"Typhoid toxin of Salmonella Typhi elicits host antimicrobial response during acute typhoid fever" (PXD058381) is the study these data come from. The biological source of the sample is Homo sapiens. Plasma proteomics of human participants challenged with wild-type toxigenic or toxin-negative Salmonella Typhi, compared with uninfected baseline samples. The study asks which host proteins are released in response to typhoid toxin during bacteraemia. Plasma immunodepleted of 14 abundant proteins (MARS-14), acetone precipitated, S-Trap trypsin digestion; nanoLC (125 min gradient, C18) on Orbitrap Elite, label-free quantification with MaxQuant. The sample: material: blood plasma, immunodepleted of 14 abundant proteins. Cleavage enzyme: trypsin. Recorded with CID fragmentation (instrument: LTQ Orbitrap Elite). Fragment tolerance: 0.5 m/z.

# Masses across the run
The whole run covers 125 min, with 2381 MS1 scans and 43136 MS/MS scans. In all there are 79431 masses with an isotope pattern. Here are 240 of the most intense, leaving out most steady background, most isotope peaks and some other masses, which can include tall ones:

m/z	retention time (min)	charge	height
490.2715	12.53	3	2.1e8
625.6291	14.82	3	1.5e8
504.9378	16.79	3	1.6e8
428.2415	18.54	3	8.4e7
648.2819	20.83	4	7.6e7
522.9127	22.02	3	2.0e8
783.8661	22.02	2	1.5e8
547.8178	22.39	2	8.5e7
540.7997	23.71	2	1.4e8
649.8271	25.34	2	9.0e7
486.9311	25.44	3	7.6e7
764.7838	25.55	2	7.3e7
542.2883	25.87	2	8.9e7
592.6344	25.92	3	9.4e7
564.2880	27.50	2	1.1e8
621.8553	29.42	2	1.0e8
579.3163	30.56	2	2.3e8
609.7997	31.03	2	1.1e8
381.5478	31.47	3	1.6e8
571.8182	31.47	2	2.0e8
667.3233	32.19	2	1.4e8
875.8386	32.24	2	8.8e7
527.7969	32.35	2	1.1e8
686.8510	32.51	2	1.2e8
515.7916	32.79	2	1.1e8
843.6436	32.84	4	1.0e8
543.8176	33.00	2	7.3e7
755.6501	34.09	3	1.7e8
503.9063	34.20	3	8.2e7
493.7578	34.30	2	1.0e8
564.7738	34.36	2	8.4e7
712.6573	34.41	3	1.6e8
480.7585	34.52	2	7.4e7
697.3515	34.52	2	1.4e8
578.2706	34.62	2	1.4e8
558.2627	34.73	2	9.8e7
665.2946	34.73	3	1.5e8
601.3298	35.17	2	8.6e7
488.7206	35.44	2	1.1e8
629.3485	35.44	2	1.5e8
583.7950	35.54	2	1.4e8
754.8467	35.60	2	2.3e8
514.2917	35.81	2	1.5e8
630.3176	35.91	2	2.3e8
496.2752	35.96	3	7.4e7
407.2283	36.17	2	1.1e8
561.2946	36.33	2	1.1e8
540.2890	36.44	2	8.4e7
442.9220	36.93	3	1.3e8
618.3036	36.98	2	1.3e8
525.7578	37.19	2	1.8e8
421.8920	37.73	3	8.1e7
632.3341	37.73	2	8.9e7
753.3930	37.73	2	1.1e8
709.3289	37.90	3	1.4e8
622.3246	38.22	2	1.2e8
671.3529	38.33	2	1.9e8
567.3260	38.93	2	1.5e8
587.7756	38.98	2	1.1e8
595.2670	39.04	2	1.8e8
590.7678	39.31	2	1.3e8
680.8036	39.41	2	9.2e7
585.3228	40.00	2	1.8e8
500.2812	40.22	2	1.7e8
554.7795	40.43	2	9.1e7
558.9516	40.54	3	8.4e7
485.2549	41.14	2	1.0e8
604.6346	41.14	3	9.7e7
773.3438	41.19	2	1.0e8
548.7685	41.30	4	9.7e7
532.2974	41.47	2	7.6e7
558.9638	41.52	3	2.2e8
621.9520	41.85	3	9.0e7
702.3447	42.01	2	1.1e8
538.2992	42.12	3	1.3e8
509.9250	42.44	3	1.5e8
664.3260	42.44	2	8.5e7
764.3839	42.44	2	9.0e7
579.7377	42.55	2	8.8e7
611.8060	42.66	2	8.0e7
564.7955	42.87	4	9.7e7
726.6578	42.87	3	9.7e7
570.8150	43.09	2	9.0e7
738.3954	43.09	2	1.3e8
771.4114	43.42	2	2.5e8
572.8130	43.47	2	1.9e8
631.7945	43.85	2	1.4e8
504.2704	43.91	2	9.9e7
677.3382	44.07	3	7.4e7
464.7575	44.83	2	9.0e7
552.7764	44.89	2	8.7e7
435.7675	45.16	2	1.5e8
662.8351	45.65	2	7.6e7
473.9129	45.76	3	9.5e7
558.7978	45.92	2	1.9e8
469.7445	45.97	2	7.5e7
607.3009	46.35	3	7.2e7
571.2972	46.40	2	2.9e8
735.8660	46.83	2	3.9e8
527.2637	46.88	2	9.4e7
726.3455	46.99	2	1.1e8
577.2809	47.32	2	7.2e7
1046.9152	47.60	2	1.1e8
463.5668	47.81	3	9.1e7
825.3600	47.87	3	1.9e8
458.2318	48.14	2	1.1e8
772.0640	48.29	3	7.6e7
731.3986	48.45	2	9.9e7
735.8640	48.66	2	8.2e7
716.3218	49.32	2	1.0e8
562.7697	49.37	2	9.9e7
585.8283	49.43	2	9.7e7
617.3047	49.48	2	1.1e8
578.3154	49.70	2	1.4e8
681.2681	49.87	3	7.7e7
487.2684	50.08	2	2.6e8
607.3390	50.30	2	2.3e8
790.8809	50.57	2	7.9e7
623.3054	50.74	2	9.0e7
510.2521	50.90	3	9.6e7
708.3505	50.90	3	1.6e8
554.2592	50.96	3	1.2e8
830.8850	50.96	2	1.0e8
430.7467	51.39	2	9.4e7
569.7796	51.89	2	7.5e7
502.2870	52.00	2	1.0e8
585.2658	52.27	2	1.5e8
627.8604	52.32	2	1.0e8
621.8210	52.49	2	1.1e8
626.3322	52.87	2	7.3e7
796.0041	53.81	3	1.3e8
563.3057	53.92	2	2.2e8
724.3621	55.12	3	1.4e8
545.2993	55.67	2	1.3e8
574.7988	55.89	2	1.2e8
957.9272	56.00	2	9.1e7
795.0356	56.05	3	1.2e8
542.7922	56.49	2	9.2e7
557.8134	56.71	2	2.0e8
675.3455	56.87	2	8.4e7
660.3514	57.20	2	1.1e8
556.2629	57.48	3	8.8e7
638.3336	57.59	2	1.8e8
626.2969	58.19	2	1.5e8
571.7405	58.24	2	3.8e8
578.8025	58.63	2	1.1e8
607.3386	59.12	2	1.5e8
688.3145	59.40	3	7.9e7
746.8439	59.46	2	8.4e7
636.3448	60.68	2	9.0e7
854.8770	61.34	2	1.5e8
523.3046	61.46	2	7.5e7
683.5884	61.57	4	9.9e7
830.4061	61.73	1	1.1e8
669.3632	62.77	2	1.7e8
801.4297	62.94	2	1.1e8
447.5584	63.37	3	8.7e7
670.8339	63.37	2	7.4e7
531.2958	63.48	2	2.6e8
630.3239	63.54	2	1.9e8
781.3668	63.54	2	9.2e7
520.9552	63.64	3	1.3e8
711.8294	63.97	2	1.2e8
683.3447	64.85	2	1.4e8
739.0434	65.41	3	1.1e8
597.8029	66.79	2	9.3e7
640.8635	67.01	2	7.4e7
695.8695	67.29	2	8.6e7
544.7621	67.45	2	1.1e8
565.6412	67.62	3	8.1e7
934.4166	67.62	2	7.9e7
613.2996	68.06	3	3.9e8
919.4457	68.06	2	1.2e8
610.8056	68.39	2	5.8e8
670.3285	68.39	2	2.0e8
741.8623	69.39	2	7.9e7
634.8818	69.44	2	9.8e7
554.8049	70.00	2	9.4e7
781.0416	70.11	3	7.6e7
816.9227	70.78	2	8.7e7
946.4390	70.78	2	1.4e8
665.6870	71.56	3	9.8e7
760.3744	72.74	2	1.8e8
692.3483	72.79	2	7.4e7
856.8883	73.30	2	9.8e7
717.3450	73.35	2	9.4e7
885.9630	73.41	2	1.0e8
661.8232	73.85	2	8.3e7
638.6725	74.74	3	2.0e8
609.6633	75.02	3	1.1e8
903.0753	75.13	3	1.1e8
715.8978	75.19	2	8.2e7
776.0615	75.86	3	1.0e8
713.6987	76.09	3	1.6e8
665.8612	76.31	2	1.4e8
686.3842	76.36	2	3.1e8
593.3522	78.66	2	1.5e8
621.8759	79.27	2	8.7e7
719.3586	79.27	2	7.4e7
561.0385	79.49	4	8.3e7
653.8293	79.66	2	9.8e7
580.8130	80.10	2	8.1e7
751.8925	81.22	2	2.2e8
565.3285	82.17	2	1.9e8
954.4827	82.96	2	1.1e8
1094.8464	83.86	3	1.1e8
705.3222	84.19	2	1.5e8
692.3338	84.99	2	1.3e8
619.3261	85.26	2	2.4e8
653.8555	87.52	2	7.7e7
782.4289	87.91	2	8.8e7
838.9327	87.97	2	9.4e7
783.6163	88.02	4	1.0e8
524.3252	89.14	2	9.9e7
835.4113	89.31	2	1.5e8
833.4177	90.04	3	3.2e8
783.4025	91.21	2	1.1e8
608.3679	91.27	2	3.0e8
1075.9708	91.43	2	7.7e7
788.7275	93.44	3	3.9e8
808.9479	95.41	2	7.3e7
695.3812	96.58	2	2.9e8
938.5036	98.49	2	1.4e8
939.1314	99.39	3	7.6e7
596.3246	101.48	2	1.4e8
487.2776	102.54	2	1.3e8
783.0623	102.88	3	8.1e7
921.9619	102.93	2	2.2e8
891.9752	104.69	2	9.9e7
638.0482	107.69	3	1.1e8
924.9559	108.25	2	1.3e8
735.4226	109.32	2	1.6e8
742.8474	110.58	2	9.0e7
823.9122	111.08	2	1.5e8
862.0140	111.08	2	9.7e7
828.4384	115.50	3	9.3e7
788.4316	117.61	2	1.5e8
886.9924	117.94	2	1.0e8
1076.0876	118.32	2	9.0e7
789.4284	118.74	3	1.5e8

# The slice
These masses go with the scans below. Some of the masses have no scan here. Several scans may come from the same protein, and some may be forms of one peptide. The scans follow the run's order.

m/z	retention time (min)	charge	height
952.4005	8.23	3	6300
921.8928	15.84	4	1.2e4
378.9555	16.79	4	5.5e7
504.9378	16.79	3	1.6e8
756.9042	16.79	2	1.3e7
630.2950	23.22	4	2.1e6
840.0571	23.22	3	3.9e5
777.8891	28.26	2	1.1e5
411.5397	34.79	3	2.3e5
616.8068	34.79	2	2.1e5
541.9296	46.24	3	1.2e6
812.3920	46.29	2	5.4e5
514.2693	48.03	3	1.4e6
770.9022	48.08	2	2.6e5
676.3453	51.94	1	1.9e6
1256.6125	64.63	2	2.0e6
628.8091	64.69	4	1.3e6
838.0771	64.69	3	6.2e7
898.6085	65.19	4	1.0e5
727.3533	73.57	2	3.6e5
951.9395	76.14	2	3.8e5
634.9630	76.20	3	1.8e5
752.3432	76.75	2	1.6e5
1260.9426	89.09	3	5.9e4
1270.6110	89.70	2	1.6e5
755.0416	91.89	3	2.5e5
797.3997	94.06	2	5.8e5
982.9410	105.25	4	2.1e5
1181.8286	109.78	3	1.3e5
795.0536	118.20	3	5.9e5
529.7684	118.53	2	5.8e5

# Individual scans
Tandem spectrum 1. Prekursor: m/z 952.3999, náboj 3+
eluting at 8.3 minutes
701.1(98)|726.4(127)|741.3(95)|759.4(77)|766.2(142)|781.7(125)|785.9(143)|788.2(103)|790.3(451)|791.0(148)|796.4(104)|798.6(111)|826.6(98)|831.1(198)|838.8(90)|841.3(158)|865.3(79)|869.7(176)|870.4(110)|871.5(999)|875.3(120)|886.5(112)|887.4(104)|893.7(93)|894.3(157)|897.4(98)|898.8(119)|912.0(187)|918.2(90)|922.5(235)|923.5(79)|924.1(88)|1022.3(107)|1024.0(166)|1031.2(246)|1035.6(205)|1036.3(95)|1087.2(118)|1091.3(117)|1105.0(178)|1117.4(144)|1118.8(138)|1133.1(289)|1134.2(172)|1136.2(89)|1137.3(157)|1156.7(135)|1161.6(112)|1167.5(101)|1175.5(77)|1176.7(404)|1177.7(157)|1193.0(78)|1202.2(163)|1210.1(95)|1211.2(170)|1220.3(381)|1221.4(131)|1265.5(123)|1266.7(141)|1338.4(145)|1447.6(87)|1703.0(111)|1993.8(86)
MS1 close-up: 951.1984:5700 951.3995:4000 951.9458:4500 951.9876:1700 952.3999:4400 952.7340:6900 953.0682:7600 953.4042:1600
Leading candidate: SGSGQSSGFGQHGSGSGQSSGFGQ[Deamidated]HESGSGK
Estimated probability: 70%
Competing matches: SGSGQSSGFGQHGSGSGQ[Deamidated]SSGFGQHESGSGK, probability 5%
The doubt is over which residue is modified.
Matched peaks, assuming the first: 1091.3 [y11] | 1265.5 [y13] | 841.3 [y18^2] | 1031.2 [y22^2] | 1133.1 [y24^2] | 1176.7 [y25^2] | 1220.3 [y26^2] | 1117.4 [b12] | 1202.2 [b26-H2O^2] | 1211.2 [b26^2 or y26-H2O^2]

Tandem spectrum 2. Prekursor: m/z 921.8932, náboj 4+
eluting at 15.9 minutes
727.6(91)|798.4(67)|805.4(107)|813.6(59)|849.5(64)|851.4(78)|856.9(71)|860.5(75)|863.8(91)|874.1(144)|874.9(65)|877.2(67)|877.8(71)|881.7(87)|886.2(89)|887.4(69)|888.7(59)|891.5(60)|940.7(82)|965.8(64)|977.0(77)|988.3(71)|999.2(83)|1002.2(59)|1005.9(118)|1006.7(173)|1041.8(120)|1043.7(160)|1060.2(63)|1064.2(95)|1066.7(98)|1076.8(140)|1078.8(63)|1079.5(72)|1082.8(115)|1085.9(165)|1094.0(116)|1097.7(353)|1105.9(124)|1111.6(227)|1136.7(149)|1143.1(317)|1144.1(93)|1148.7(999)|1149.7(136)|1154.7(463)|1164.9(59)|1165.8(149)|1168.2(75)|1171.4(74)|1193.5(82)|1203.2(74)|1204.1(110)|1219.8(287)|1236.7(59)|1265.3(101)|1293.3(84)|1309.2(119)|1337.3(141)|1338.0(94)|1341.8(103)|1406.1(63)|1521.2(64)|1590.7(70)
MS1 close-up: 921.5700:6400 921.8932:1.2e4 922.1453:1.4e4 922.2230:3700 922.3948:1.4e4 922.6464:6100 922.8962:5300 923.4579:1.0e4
Leading candidate: SHQSSYGQHGSGSSQSSGYGQHGSSSGQTFGFGQ[Deamidated]HR
Estimated probability: 60%
Competing matches: SHQSSYGQHGSGSSQSSGYGQHGSSSGQ[Deamidated]TFGFGQHR, probability 15%; SHQSSYGQHGSGSSQSSGYGQ[Deamidated]HGSSSGQTFGFGQHR, probability 5%
The doubt is over which residue is modified.
Matched peaks, assuming the first: 849.5 [y7] | 727.6 [y14^2] | 1590.7 [y15] | 1041.8 [y20^2] | 1085.9 [y21^2] | 1193.5 [y23^2] | 1236.7 [y24^2] | 1265.3 [y25^2] | 1337.3 [y27^2] | 1111.6 [y33^3] | 874.1 [b18^2]

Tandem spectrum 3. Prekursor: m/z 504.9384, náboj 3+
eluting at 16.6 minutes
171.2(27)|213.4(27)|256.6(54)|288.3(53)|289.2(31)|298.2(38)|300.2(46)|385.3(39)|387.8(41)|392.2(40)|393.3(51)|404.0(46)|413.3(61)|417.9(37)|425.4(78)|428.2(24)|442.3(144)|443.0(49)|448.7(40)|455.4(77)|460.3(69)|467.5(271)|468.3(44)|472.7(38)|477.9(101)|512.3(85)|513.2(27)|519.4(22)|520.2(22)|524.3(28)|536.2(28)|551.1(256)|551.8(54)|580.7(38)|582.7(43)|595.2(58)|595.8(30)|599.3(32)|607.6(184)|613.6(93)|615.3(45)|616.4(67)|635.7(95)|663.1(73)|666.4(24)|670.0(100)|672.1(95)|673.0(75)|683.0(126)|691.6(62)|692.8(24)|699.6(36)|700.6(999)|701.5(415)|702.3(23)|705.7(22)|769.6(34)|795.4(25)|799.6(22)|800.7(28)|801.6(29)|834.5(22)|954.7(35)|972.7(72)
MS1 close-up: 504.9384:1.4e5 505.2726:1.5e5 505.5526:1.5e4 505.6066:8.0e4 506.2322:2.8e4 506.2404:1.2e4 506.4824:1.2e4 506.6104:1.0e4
Leading candidate: IGEIKEETTSHLR
Estimated probability: 99%
Matched peaks: 288.3 [y2] | 425.4 [y3] | 512.3 [y4] | 972.7 [y8] | 551.1 [y9^2] | 607.6 [y10^2] | 672.1 [y11^2] | 700.6 [y12^2] | 467.5 [y12^3] | 171.2 [b2] | 300.2 [b3] | 413.3 [b4] | 799.6 [b7] | 670.0 [b12^2] | 477.9 [y8-H2O^2] | 613.6 [y5 or b11^2] | 513.2 [y4 iso1]

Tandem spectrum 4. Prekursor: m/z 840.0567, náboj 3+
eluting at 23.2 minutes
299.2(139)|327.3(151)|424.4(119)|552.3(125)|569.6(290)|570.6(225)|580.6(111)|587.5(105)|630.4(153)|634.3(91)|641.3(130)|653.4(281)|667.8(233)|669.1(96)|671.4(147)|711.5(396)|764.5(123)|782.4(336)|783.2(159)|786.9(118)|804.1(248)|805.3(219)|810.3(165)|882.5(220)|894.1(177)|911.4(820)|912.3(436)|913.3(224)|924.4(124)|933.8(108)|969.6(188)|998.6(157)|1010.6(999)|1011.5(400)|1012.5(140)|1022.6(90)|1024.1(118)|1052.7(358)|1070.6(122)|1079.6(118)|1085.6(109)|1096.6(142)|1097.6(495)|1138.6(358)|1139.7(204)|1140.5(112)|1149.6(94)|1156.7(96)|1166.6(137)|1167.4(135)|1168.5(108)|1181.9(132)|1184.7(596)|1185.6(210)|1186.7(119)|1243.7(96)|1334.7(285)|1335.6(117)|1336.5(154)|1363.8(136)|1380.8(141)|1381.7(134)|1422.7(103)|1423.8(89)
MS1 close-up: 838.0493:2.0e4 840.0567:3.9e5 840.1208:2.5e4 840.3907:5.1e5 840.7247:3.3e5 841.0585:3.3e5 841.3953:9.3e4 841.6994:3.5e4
Leading candidate: GLRPSC[Carbamidomethyl]PNSQSPVKVEETC[Carbamidomethyl]GC[Carbamidomethyl]R
Estimated probability: 99%
Matched peaks: 552.3 [y4] | 653.4 [y5] | 782.4 [y6] | 911.4 [y7] | 1010.6 [y8] | 1138.6 [y9] | 1334.7 [y11] | 667.8 [y11^2] | 711.5 [y12^2] | 1096.6 [y19^2] | 327.3 [b3] | 424.4 [b4] | 671.4 [b6] | 882.5 [b8] | 969.6 [b9] | 1097.6 [b10] | 1184.7 [b11] | 641.3 [b12^2] | 1380.8 [b13] | 933.8 [b17^2] | 1079.6 [b10-H2O] | 783.2 [y6 iso1] | 912.3 [y7 iso1] | 1011.5 [y8 iso1] | 1139.7 [y9 iso1] | 1185.6 [b11 iso1] | 1335.6 [y11 iso1] | 1381.7 [b13 iso1]

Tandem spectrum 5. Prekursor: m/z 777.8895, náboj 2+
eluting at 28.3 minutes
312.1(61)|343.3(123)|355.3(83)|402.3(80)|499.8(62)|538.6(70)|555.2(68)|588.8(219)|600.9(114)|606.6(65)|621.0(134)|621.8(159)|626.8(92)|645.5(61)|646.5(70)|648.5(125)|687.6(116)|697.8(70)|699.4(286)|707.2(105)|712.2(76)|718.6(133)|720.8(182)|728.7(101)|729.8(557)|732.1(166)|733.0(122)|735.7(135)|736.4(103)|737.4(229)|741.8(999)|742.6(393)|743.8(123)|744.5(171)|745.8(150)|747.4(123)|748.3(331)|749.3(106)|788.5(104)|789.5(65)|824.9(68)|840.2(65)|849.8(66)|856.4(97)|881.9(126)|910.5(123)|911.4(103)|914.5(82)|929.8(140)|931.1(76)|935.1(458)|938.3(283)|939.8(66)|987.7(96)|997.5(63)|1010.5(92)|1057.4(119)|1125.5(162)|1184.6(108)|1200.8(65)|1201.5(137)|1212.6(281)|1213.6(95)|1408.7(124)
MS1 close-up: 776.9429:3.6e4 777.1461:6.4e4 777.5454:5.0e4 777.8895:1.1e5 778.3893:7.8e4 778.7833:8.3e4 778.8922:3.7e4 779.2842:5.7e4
Leading candidate: [Formyl]-GLRPSC[Carbamidomethyl]PNSQSPVK
Estimated probability: 55%
Matched peaks: 343.3 [y3] | 645.5 [y6] | 856.4 [y8] | 1200.8 [y11] | 600.9 [y11^2] | 735.7 [y13^2] | 355.3 [b3] | 699.4 [b6] | 910.5 [b8] | 997.5 [b9] | 1125.5 [b10] | 1212.6 [b11] | 1408.7 [b13] | 1213.6 [b11 iso1]

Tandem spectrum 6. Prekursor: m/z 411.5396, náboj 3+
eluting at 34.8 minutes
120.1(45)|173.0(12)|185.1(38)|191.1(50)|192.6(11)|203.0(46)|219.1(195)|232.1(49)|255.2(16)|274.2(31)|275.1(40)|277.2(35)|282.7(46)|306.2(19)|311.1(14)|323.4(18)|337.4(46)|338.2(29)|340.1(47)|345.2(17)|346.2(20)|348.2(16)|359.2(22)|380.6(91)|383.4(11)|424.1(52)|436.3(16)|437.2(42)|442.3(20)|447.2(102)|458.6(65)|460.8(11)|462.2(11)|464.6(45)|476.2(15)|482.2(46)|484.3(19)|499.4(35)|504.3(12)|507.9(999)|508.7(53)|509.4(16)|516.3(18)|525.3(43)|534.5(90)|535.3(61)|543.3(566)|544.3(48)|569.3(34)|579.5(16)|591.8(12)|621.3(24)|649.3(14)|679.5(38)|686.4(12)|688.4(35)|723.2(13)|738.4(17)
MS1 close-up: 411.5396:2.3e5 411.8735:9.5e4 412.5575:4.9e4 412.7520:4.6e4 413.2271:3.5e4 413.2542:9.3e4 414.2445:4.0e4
Leading candidate: FASTFDKNFR
Estimated probability: 99%
Matched peaks: 679.5 [y5] | 340.1 [y5^2] | 507.9 [y8^2] | 543.3 [y9^2] | 219.1 [b2] | 534.5 [y9-H2O^2] | 447.2 [b8-H2O^2] | 191.1 [a2]

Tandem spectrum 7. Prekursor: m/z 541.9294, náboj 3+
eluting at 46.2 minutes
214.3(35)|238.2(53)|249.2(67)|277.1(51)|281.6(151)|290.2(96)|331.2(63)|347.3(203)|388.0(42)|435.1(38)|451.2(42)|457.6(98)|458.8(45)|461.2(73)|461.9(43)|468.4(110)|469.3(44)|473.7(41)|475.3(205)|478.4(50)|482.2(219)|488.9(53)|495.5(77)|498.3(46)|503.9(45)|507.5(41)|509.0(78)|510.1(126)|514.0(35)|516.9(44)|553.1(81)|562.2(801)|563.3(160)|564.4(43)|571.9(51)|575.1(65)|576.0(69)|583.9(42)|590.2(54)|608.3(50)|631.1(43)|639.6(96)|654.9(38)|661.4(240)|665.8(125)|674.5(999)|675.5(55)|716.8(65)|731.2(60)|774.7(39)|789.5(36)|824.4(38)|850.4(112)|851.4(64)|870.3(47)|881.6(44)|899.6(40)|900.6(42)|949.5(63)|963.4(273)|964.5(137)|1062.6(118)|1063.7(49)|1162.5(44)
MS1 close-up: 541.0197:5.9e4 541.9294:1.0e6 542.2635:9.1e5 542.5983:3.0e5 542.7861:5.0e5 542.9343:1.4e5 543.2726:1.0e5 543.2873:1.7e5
Leading candidate: YLSDHSFLVSQGDR
Estimated probability: 99%
Matched peaks: 290.2 [y2] | 347.3 [y3] | 475.3 [y4] | 238.2 [y4^2] | 562.2 [y5] | 281.6 [y5^2] | 661.4 [y6] | 331.2 [y6^2] | 388.0 [y7^2] | 674.5 [y12^2] | 277.1 [b2] | 850.4 [b7] | 963.4 [b8] | 482.2 [b8^2] | 1062.6 [b9] | 639.6 [b11^2] | 249.2 [a2] | 563.3 [y5 iso1] | 851.4 [b7 iso1] | 964.5 [b8 iso1] | 1063.7 [b9 iso1]

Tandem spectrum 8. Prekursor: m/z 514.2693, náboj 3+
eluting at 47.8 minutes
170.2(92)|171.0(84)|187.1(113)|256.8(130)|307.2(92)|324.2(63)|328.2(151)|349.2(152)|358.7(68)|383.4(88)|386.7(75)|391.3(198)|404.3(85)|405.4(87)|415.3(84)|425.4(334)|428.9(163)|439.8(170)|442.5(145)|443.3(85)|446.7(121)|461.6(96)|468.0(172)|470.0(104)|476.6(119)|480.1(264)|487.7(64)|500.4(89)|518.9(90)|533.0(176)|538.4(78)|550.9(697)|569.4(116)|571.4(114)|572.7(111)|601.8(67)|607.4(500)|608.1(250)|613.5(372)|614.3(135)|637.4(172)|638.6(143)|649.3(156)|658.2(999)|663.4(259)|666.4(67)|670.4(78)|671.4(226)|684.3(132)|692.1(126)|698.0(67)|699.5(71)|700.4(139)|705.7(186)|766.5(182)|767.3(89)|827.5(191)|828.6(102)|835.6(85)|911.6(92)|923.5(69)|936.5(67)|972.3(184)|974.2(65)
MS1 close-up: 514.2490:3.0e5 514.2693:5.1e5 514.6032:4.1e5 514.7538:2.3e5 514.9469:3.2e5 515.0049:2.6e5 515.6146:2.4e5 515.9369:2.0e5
Compared with scan 3, the neutral mass is about 27.99 Da heavier. Recurring here: that scan's y3, y9^2, y10^2 and y12^2. Shifted by that mass: that scan's b3 to 328.2, b7 to 827.5.
Leading candidate: [Formyl]-IGEIKEETTSHLR
Estimated probability: 85%
Matched peaks: 425.4 [y3] | 256.8 [y4^2] | 613.5 [y5] | 550.9 [y9^2] | 607.4 [y10^2] | 700.4 [y12^2] | 328.2 [b3] | 569.4 [b5] | 827.5 [b7] | 405.4 [b7-H2O^2 or y10^3] | 614.3 [y5 iso1] | 828.6 [b7 iso1]

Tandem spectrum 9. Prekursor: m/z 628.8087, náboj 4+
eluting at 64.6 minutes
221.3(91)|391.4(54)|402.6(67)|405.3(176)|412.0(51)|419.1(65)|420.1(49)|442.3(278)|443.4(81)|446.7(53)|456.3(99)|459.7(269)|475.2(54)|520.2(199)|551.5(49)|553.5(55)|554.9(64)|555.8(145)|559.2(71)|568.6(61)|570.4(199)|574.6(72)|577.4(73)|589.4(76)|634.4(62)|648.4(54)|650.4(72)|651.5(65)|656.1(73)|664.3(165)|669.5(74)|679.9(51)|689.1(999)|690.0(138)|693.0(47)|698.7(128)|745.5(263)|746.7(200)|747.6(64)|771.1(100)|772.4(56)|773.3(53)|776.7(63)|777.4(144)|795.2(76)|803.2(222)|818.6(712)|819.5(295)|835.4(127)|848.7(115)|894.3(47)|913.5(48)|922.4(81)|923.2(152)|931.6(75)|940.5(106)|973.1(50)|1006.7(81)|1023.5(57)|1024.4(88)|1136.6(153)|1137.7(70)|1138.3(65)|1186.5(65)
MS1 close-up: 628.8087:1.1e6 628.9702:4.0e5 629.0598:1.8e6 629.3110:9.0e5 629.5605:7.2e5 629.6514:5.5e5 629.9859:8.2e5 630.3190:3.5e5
Leading candidate: IASFSQNC[Carbamidomethyl]DIYPGKDFVQPPTK
Estimated probability: 99%
Matched peaks: 442.3 [y4] | 570.4 [y5] | 669.5 [y6] | 931.6 [y8] | 405.3 [y11^3] | 689.1 [y12^2] | 459.7 [y12^3] | 745.5 [y13^2] | 803.2 [y14^2] | 419.1 [b4] | 634.4 [b6] | 1023.5 [b9] | 1136.6 [b10] | 650.4 [b11^2] | 922.4 [b16^2] | 698.7 [b12^2 or y18^3] | 443.4 [y4 iso1] | 1137.7 [b10 iso1]

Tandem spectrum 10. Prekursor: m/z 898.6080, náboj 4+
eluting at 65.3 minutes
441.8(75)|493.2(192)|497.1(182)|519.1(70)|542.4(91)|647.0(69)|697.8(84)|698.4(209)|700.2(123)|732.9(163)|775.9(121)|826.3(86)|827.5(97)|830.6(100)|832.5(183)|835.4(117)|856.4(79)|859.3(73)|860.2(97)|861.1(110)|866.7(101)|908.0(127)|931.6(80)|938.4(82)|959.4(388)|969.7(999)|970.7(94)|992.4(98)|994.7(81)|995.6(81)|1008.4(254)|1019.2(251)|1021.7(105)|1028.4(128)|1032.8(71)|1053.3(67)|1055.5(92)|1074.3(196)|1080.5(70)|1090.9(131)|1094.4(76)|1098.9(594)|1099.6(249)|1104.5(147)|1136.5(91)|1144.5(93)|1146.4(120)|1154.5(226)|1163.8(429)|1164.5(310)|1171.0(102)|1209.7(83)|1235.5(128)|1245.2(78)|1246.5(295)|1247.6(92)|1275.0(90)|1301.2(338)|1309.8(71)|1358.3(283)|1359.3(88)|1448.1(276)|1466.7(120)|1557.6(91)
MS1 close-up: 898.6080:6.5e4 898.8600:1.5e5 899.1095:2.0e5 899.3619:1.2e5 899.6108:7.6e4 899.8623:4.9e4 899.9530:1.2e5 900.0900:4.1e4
Leading candidate: QNADQC[Carbamidomethyl]C[Carbamidomethyl]PEYEC[Carbamidomethyl]VC[Carbamidomethyl]DPVSC[Carbamidomethyl]DLPPVPHC[Carbamidomethyl]ER
Estimated probability: 90%
Matched peaks: 698.4 [y5] | 1104.5 [y9] | 1466.7 [y12] | 969.7 [y16^2] | 647.0 [y16^3] | 1019.2 [y17^2] | 1098.9 [y18^2] | 1163.8 [y19^2] | 1245.2 [y20^2] | 830.6 [y20^3] | 1309.8 [y21^2] | 1358.3 [y22^2] | 959.4 [y23^3] | 908.0 [b14^2] | 1301.2 [b21^2] | 700.2 [b6-NH3] | 859.3 [b7-H2O] | 860.2 [b7-NH3] | 1235.5 [b20-H2O^2]

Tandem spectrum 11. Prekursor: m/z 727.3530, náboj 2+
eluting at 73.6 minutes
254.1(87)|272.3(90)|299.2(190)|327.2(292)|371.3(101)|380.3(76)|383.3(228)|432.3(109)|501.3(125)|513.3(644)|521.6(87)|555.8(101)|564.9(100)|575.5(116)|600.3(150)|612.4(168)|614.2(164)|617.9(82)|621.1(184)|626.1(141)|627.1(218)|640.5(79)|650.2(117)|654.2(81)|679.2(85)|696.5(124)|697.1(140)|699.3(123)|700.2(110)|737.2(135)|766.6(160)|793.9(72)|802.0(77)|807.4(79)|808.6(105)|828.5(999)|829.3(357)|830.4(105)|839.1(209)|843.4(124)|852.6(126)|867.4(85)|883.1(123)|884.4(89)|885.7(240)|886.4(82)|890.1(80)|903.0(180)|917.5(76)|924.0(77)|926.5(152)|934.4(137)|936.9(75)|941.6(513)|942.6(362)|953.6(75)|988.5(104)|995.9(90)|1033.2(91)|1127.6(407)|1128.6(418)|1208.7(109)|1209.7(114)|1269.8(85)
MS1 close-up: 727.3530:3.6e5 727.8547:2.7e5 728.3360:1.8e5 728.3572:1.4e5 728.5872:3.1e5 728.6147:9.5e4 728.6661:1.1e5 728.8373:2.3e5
Leading candidate: [Formyl]-NAIWIDC[Carbamidomethyl]GIHAR
Estimated probability: 85%
Matched peaks: 383.3 [y3] | 828.5 [y7] | 941.6 [y8] | 1127.6 [y9] | 621.1 [y10^2] | 327.2 [b3] | 513.3 [b4] | 1208.7 [b10] | 640.5 [b11^2] | 884.4 [b7-NH3] | 299.2 [a3] | 829.3 [y7 iso1] | 942.6 [y8 iso1]

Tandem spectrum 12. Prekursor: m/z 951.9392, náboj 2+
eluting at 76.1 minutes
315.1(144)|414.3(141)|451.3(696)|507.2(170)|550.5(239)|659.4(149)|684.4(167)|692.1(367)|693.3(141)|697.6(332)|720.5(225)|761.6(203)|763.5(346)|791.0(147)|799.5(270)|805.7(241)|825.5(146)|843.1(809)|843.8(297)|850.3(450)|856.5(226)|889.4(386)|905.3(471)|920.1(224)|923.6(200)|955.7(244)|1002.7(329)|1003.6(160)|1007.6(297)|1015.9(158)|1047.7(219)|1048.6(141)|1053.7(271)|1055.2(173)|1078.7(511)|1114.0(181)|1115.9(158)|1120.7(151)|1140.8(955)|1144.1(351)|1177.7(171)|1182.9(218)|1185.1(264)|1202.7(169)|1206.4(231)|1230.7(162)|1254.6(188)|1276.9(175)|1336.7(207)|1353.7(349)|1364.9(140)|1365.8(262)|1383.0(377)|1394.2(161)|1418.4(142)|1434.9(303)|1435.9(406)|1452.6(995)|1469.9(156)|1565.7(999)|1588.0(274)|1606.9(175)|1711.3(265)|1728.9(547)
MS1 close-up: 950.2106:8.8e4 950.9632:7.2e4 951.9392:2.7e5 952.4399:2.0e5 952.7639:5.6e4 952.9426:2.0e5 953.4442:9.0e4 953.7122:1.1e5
Leading candidate: [Formyl]-YNSQNQSNNQFVLYR
Estimated probability: 90%
Matched peaks: 451.3 [y3] | 550.5 [y4] | 697.6 [y5] | 825.5 [y6] | 1053.7 [y8] | 1140.8 [y9] | 1383.0 [y11] | 692.1 [y11^2] | 799.5 [y13^2] | 856.5 [y14^2] | 763.5 [b6] | 850.3 [b7] | 1078.7 [b9] | 1206.4 [b10] | 1353.7 [b11] | 1452.6 [b12] | 1565.7 [b13] | 1728.9 [b14] | 1364.9 [y11-H2O] | 1365.8 [y11-NH3] | 1336.7 [b11-NH3]

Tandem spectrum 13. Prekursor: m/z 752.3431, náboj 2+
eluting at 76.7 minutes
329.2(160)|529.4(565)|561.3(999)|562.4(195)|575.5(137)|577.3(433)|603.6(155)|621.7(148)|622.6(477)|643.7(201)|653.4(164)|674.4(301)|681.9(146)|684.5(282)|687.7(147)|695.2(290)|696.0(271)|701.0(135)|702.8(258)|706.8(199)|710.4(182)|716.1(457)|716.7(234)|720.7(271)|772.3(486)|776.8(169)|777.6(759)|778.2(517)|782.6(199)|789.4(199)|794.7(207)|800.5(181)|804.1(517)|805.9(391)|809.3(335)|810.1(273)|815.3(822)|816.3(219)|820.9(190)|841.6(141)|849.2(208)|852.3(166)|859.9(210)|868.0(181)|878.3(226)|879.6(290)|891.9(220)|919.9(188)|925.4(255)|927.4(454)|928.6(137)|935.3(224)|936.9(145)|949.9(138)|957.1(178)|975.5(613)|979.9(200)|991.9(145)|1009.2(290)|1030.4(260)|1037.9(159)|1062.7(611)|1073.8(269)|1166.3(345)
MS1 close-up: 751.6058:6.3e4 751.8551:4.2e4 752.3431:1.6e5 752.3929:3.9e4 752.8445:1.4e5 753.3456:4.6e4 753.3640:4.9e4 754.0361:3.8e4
Leading candidate: [Formyl]-ITC[Carbamidomethyl]AEEGWSPTPK
Estimated probability: 40%
Matched peaks: 529.4 [y5] | 772.3 [y7] | 1030.4 [y9] | 681.9 [y12^2] | 789.4 [b7] | 975.5 [b8] | 1062.7 [b9]

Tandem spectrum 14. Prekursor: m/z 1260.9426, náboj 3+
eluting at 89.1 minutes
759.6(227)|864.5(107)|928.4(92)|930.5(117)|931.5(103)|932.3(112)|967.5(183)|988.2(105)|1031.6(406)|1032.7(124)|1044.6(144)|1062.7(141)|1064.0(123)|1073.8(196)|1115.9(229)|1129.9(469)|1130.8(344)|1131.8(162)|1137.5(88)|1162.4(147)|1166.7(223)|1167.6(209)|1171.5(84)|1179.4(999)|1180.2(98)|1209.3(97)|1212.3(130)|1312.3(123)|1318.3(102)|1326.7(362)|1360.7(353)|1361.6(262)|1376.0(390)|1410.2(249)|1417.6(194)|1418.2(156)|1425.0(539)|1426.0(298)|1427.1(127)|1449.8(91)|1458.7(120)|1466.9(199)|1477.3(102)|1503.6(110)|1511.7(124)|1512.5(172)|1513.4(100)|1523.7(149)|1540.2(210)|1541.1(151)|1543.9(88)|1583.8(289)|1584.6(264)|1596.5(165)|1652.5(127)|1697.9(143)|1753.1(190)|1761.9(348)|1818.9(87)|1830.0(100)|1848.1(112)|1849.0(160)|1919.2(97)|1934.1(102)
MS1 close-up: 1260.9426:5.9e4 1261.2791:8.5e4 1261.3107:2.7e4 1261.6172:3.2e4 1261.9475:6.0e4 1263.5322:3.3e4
Leading candidate: YLSDHSFLVSQGDREQAPNLVYMVTGNPASDEIK
Estimated probability: 90%
Matched peaks: 759.6 [y7] | 930.5 [y9] | 1031.6 [y10] | 1425.0 [y13] | 1523.7 [y14] | 1848.1 [y17] | 1919.2 [y18] | 1166.7 [y21^2] | 1360.7 [y25^2] | 1410.2 [y26^2] | 1540.2 [y28^2] | 1583.8 [y29^2] | 1062.7 [b9] | 1449.8 [b13] | 932.3 [b16^2] | 1934.1 [b17] | 967.5 [b17^2] | 1129.9 [b20^2] | 1179.4 [b21^2] | 1376.0 [b24^2] | 1044.6 [b9-H2O] | 1417.6 [b25-H2O^2] | 1032.7 [y10 iso1] | 1426.0 [y13 iso1]

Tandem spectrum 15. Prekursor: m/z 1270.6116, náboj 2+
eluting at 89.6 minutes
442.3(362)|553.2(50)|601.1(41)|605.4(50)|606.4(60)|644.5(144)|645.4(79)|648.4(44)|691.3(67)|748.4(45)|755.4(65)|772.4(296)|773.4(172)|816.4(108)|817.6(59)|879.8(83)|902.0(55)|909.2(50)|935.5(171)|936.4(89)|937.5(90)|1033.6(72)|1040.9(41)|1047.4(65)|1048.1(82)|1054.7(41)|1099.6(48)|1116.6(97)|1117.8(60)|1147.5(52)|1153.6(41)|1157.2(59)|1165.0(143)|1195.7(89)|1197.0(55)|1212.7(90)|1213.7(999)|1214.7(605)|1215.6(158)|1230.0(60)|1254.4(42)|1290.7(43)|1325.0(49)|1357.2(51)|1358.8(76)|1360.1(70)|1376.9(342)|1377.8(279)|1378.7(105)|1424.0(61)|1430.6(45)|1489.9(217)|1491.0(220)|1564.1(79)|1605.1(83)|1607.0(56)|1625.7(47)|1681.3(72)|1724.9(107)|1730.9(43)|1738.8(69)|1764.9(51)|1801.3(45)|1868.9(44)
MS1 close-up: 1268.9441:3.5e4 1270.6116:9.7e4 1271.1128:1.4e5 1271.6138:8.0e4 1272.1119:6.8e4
Leading candidate: [Formyl]-IASFSQNC[Carbamidomethyl]DIYPGKDFVQPPTK
Estimated probability: 75%
Matched peaks: 442.3 [y4] | 816.4 [y7] | 1116.6 [y10] | 1213.7 [y11] | 1376.9 [y12] | 1489.9 [y13] | 1605.1 [y14] | 1764.9 [y15] | 1165.0 [y20^2] | 1724.9 [b15] | 553.2 [y5-NH3] | 1099.6 [y10-NH3] | 1195.7 [y11-H2O] | 1358.8 [y12-H2O] | 644.5 [b6-H2O] | 1033.6 [b9-H2O] | 1147.5 [b10-NH3] | 748.4 [a7] | 817.6 [y7 iso1] | 1117.8 [y10 iso1] | 1214.7 [y11 iso1] | 1377.8 [y12 iso1] | 1491.0 [y13 iso1]

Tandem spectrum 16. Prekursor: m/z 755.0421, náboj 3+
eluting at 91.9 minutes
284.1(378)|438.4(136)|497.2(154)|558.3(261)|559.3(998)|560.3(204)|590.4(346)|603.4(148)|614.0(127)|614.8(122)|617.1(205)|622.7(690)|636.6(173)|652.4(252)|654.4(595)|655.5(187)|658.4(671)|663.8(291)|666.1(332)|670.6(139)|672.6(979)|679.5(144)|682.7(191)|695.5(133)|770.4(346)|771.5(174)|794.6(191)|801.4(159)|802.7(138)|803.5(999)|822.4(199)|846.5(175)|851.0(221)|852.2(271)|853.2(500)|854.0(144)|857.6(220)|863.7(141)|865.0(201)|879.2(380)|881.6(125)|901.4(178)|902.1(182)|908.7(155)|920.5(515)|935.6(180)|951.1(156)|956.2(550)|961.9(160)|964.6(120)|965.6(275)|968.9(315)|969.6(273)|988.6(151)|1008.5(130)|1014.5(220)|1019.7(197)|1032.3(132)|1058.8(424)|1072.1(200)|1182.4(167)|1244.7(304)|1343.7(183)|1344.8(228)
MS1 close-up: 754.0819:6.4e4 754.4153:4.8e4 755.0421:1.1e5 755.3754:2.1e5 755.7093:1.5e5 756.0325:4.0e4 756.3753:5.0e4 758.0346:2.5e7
Leading candidate: [Formyl]-KLGQSLDC[Carbamidomethyl]NAEVYVVPWEK
Estimated probability: 75%
Competing matches: KLGQS[Formyl]LDC[Carbamidomethyl]NAEVYVVPWEK, probability 5%
The doubt is over which residue is modified.
Matched peaks, assuming the first: 559.3 [y4] | 658.4 [y5] | 920.5 [y7] | 1019.7 [y8] | 968.9 [y16^2] | 770.4 [b7] | 558.3 [b10^2] | 1244.7 [b11] | 622.7 [b11^2] | 1343.7 [b12] | 672.6 [b12^2] | 803.5 [b14^2] | 853.2 [b15^2] | 901.4 [b16^2] | 1058.8 [b18^2] | 988.6 [y17-H2O^2] | 438.4 [b4-NH3] | 614.0 [b11-H2O^2] | 794.6 [b14-H2O^2] | 560.3 [y4 iso1] | 771.5 [b7 iso1]

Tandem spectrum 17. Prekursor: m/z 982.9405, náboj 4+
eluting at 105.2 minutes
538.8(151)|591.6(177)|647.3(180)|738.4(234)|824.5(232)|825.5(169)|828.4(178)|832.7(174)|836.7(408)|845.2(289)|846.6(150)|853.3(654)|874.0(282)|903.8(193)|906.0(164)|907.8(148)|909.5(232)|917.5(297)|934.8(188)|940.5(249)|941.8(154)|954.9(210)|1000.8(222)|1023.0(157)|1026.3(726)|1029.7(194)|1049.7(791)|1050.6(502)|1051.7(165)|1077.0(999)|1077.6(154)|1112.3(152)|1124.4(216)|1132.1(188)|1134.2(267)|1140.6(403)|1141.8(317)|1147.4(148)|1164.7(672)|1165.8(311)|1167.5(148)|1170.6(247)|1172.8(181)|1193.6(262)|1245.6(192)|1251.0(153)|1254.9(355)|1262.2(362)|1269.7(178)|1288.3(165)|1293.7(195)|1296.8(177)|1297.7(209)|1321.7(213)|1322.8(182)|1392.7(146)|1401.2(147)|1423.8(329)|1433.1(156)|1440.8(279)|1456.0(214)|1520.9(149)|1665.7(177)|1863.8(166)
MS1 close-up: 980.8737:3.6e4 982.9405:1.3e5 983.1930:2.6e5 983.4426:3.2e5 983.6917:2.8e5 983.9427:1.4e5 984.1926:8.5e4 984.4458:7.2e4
Leading candidate: VC[Carbamidomethyl]GLC[Carbamidomethyl]GNFDGIQNNDLTSSNLQVEEDPVDFGNSWK
Estimated probability: 90%
Matched peaks: 591.6 [y5] | 738.4 [y6] | 853.3 [y7] | 1049.7 [y9] | 1164.7 [y10] | 1293.7 [y11] | 1026.3 [y18^2] | 1077.0 [y19^2] | 647.3 [b6] | 1193.6 [b11] | 1321.7 [b12] | 1140.6 [b21^2] | 1440.8 [b26^2] | 1050.6 [y9 iso1] | 1165.8 [y10 iso1] | 1322.8 [b12 iso1]

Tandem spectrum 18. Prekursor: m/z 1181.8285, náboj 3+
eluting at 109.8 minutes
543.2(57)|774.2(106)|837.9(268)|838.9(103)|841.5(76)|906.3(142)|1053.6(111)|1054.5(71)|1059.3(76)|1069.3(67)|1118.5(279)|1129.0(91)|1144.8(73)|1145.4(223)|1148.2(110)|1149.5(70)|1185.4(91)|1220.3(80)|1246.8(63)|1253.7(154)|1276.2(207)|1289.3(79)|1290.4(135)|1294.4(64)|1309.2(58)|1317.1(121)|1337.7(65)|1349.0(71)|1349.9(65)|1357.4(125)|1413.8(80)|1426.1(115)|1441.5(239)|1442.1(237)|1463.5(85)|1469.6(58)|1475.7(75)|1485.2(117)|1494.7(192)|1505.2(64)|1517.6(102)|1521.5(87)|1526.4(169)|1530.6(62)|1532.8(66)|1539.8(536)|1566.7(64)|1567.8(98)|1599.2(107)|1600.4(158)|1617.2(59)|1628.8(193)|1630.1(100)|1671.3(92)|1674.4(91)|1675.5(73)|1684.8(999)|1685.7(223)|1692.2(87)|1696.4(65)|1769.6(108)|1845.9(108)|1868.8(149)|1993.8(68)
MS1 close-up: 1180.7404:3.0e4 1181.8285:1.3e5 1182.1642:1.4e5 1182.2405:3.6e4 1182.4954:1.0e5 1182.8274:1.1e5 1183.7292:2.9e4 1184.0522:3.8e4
Leading candidate: STIYPVGQFWEEGC[Carbamidomethyl]DVC[Carbamidomethyl]TC[Carbamidomethyl]TDMEDAVM[Oxidation]GLR picked at isotope +1
Estimated probability: 85%
Competing matches: STIYPVGQFWEEGC[Carbamidomethyl]DVC[Carbamidomethyl]TC[Carbamidomethyl]TDM[Oxidation]EDAVMGLR picked at isotope +1, probability 5%
The doubt is over which residue is modified.
Matched peaks, assuming the first: 906.3 [y8] | 1674.4 [y14] | 837.9 [y14^2] | 1053.6 [y18^2] | 1349.0 [y22^2] | 1539.8 [y26^2] | 1494.7 [b13] | 1769.6 [b15] | 1868.8 [b16] | 1145.4 [b19^2] | 1526.4 [b26^2] | 1684.8 [b29^2] | 1530.6 [y26-H2O^2] | 1290.4 [b11-H2O] | 1253.7 [b21^2 or y11] | 1441.5 [y24^2 or b24^2] | 1675.5 [y14 iso1]

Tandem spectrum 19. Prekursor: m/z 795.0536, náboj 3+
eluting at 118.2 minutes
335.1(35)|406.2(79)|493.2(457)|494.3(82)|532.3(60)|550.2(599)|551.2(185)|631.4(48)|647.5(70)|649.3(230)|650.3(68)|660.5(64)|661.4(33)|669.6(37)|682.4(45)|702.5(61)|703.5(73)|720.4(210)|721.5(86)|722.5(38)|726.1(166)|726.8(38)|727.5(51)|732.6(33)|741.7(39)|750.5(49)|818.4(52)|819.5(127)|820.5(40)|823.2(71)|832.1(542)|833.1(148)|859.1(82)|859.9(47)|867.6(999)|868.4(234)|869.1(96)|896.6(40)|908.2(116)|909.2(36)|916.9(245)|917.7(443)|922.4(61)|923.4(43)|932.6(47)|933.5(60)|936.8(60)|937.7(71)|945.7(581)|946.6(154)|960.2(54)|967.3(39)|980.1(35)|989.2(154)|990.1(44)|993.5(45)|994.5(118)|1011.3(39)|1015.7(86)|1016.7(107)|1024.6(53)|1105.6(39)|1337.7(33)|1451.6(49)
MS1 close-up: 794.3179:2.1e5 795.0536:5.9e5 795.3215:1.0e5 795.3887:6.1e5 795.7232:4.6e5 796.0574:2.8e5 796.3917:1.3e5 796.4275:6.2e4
Leading candidate: AN[Deamidated]FDAQQFAGTWLLVAVGSAC[Carbamidomethyl]R
Estimated probability: 20%
Competing matches: ANFDAQQ[Deamidated]FAGTWLLVAVGSAC[Carbamidomethyl]R, probability 10%; ANFDAQ[Deamidated]QFAGTWLLVAVGSAC[Carbamidomethyl]R, probability 10%
The doubt is over which residue is modified.
Matched peaks, assuming the first: 335.1 [y2] | 406.2 [y3] | 493.2 [y4] | 550.2 [y5] | 649.3 [y6] | 720.4 [y7] | 819.5 [y8] | 994.5 [b9] | 1451.6 [b13] | 832.1 [b15^2] | 867.6 [b16^2] | 917.7 [b17^2] | 945.7 [b18^2] | 532.3 [y5-H2O] | 859.1 [b16-H2O^2] | 494.3 [y4 iso1] | 551.2 [y5 iso1] | 650.3 [y6 iso1] | 721.5 [y7 iso1] | 820.5 [y8 iso1]

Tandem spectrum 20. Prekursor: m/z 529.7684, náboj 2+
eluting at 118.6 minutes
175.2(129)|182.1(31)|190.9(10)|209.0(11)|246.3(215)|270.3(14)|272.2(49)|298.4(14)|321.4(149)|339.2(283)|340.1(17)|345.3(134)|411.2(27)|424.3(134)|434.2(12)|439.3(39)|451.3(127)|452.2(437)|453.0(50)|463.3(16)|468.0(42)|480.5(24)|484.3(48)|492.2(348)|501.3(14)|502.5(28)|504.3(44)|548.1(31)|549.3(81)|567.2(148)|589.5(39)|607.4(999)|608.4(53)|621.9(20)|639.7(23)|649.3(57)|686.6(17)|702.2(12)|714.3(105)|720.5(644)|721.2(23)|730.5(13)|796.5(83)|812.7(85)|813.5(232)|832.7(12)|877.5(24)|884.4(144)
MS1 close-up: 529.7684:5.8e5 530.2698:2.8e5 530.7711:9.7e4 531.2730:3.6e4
Leading candidate: [Formyl]-YFIDFVAR
Estimated probability: 90%
Matched peaks: 175.2 [y1] | 246.3 [y2] | 345.3 [y3] | 492.2 [y4] | 607.4 [y5] | 720.5 [y6] | 339.2 [b2] | 452.2 [b3] | 567.2 [b4] | 714.3 [b5] | 813.5 [b6] | 884.4 [b7] | 589.5 [y5-H2O] | 549.3 [b4-H2O] | 424.3 [a3] | 608.4 [y5 iso1]

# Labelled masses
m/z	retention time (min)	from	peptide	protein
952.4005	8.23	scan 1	SGSGQSSGFGQHGSGSGQSSGFGQ[Deamidated]HESGSGK (uncertain)	FLG2, a contaminant, if the peptide is right
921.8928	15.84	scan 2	SHQSSYGQHGSGSSQSSGYGQHGSSSGQTFGFGQ[Deamidated]HR (site uncertain)	FLG2, a contaminant
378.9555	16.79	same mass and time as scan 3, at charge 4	IGEIKEETTSHLR	a variant or close relative of KNG1
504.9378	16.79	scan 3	IGEIKEETTSHLR	a variant or close relative of KNG1
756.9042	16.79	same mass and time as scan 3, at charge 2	IGEIKEETTSHLR	a variant or close relative of KNG1
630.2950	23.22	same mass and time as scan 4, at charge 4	GLRPSC[Carbamidomethyl]PNSQSPVKVEETC[Carbamidomethyl]GC[Carbamidomethyl]R	VWF
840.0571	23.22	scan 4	GLRPSC[Carbamidomethyl]PNSQSPVKVEETC[Carbamidomethyl]GC[Carbamidomethyl]R	VWF
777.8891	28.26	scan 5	[Formyl]-GLRPSC[Carbamidomethyl]PNSQSPVK (uncertain)	VWF, if the peptide is right
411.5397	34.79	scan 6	FASTFDKNFR	SERPINA10
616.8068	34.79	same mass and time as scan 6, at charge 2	FASTFDKNFR	SERPINA10
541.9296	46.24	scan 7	YLSDHSFLVSQGDR	VWF
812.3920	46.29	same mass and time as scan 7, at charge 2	YLSDHSFLVSQGDR	VWF
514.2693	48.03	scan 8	[Formyl]-IGEIKEETTSHLR	a variant or close relative of KNG1
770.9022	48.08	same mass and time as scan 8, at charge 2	[Formyl]-IGEIKEETTSHLR	a variant or close relative of KNG1
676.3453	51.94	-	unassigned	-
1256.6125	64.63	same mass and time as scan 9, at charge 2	IASFSQNC[Carbamidomethyl]DIYPGKDFVQPPTK	KNG1
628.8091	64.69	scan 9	IASFSQNC[Carbamidomethyl]DIYPGKDFVQPPTK	KNG1
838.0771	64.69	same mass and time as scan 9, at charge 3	IASFSQNC[Carbamidomethyl]DIYPGKDFVQPPTK	KNG1
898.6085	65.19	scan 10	QNADQC[Carbamidomethyl]C[Carbamidomethyl]PEYEC[Carbamidomethyl]VC[Carbamidomethyl]DPVSC[Carbamidomethyl]DLPPVPHC[Carbamidomethyl]ER	VWF
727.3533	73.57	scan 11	[Formyl]-NAIWIDC[Carbamidomethyl]GIHAR	CPB2
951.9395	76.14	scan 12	[Formyl]-YNSQNQSNNQFVLYR	KNG1
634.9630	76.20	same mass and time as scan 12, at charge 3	[Formyl]-YNSQNQSNNQFVLYR	KNG1
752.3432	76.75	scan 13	[Formyl]-ITC[Carbamidomethyl]AEEGWSPTPK (only a guess)	CFHR2, if the peptide is right
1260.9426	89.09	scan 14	YLSDHSFLVSQGDREQAPNLVYMVTGNPASDEIK	VWF
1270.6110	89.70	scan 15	[Formyl]-IASFSQNC[Carbamidomethyl]DIYPGKDFVQPPTK (uncertain)	KNG1, if the peptide is right
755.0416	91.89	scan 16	[Formyl]-KLGQSLDC[Carbamidomethyl]NAEVYVVPWEK (uncertain)	KNG1, if the peptide is right
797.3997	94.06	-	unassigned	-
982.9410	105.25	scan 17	VC[Carbamidomethyl]GLC[Carbamidomethyl]GNFDGIQNNDLTSSNLQVEEDPVDFGNSWK	VWF
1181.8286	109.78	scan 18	STIYPVGQFWEEGC[Carbamidomethyl]DVC[Carbamidomethyl]TC[Carbamidomethyl]TDMEDAVM[Oxidation]GLR picked at isotope +1 (site uncertain)	VWF
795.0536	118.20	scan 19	AN[Deamidated]FDAQQFAGTWLLVAVGSAC[Carbamidomethyl]R (only a guess)	C8G, if the peptide is right
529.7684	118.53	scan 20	[Formyl]-YFIDFVAR	KNG1

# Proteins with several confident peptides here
- Scans 3, 8, 9, 12 and 20: 4 peptides of Kininogen-1 (KNG1, P01042) or of its close relatives. Scans 15 and 16 may belong here too.
- Scans 4, 7, 10, 14, 17 and 18: 6 peptides of von Willebrand factor (VWF, P04275). These scans cover residues 992-1026, 1584-1617, 1922-1943, 2314-2342 and 2435-2464 of its 2813 residues. Scan 5 may belong here too.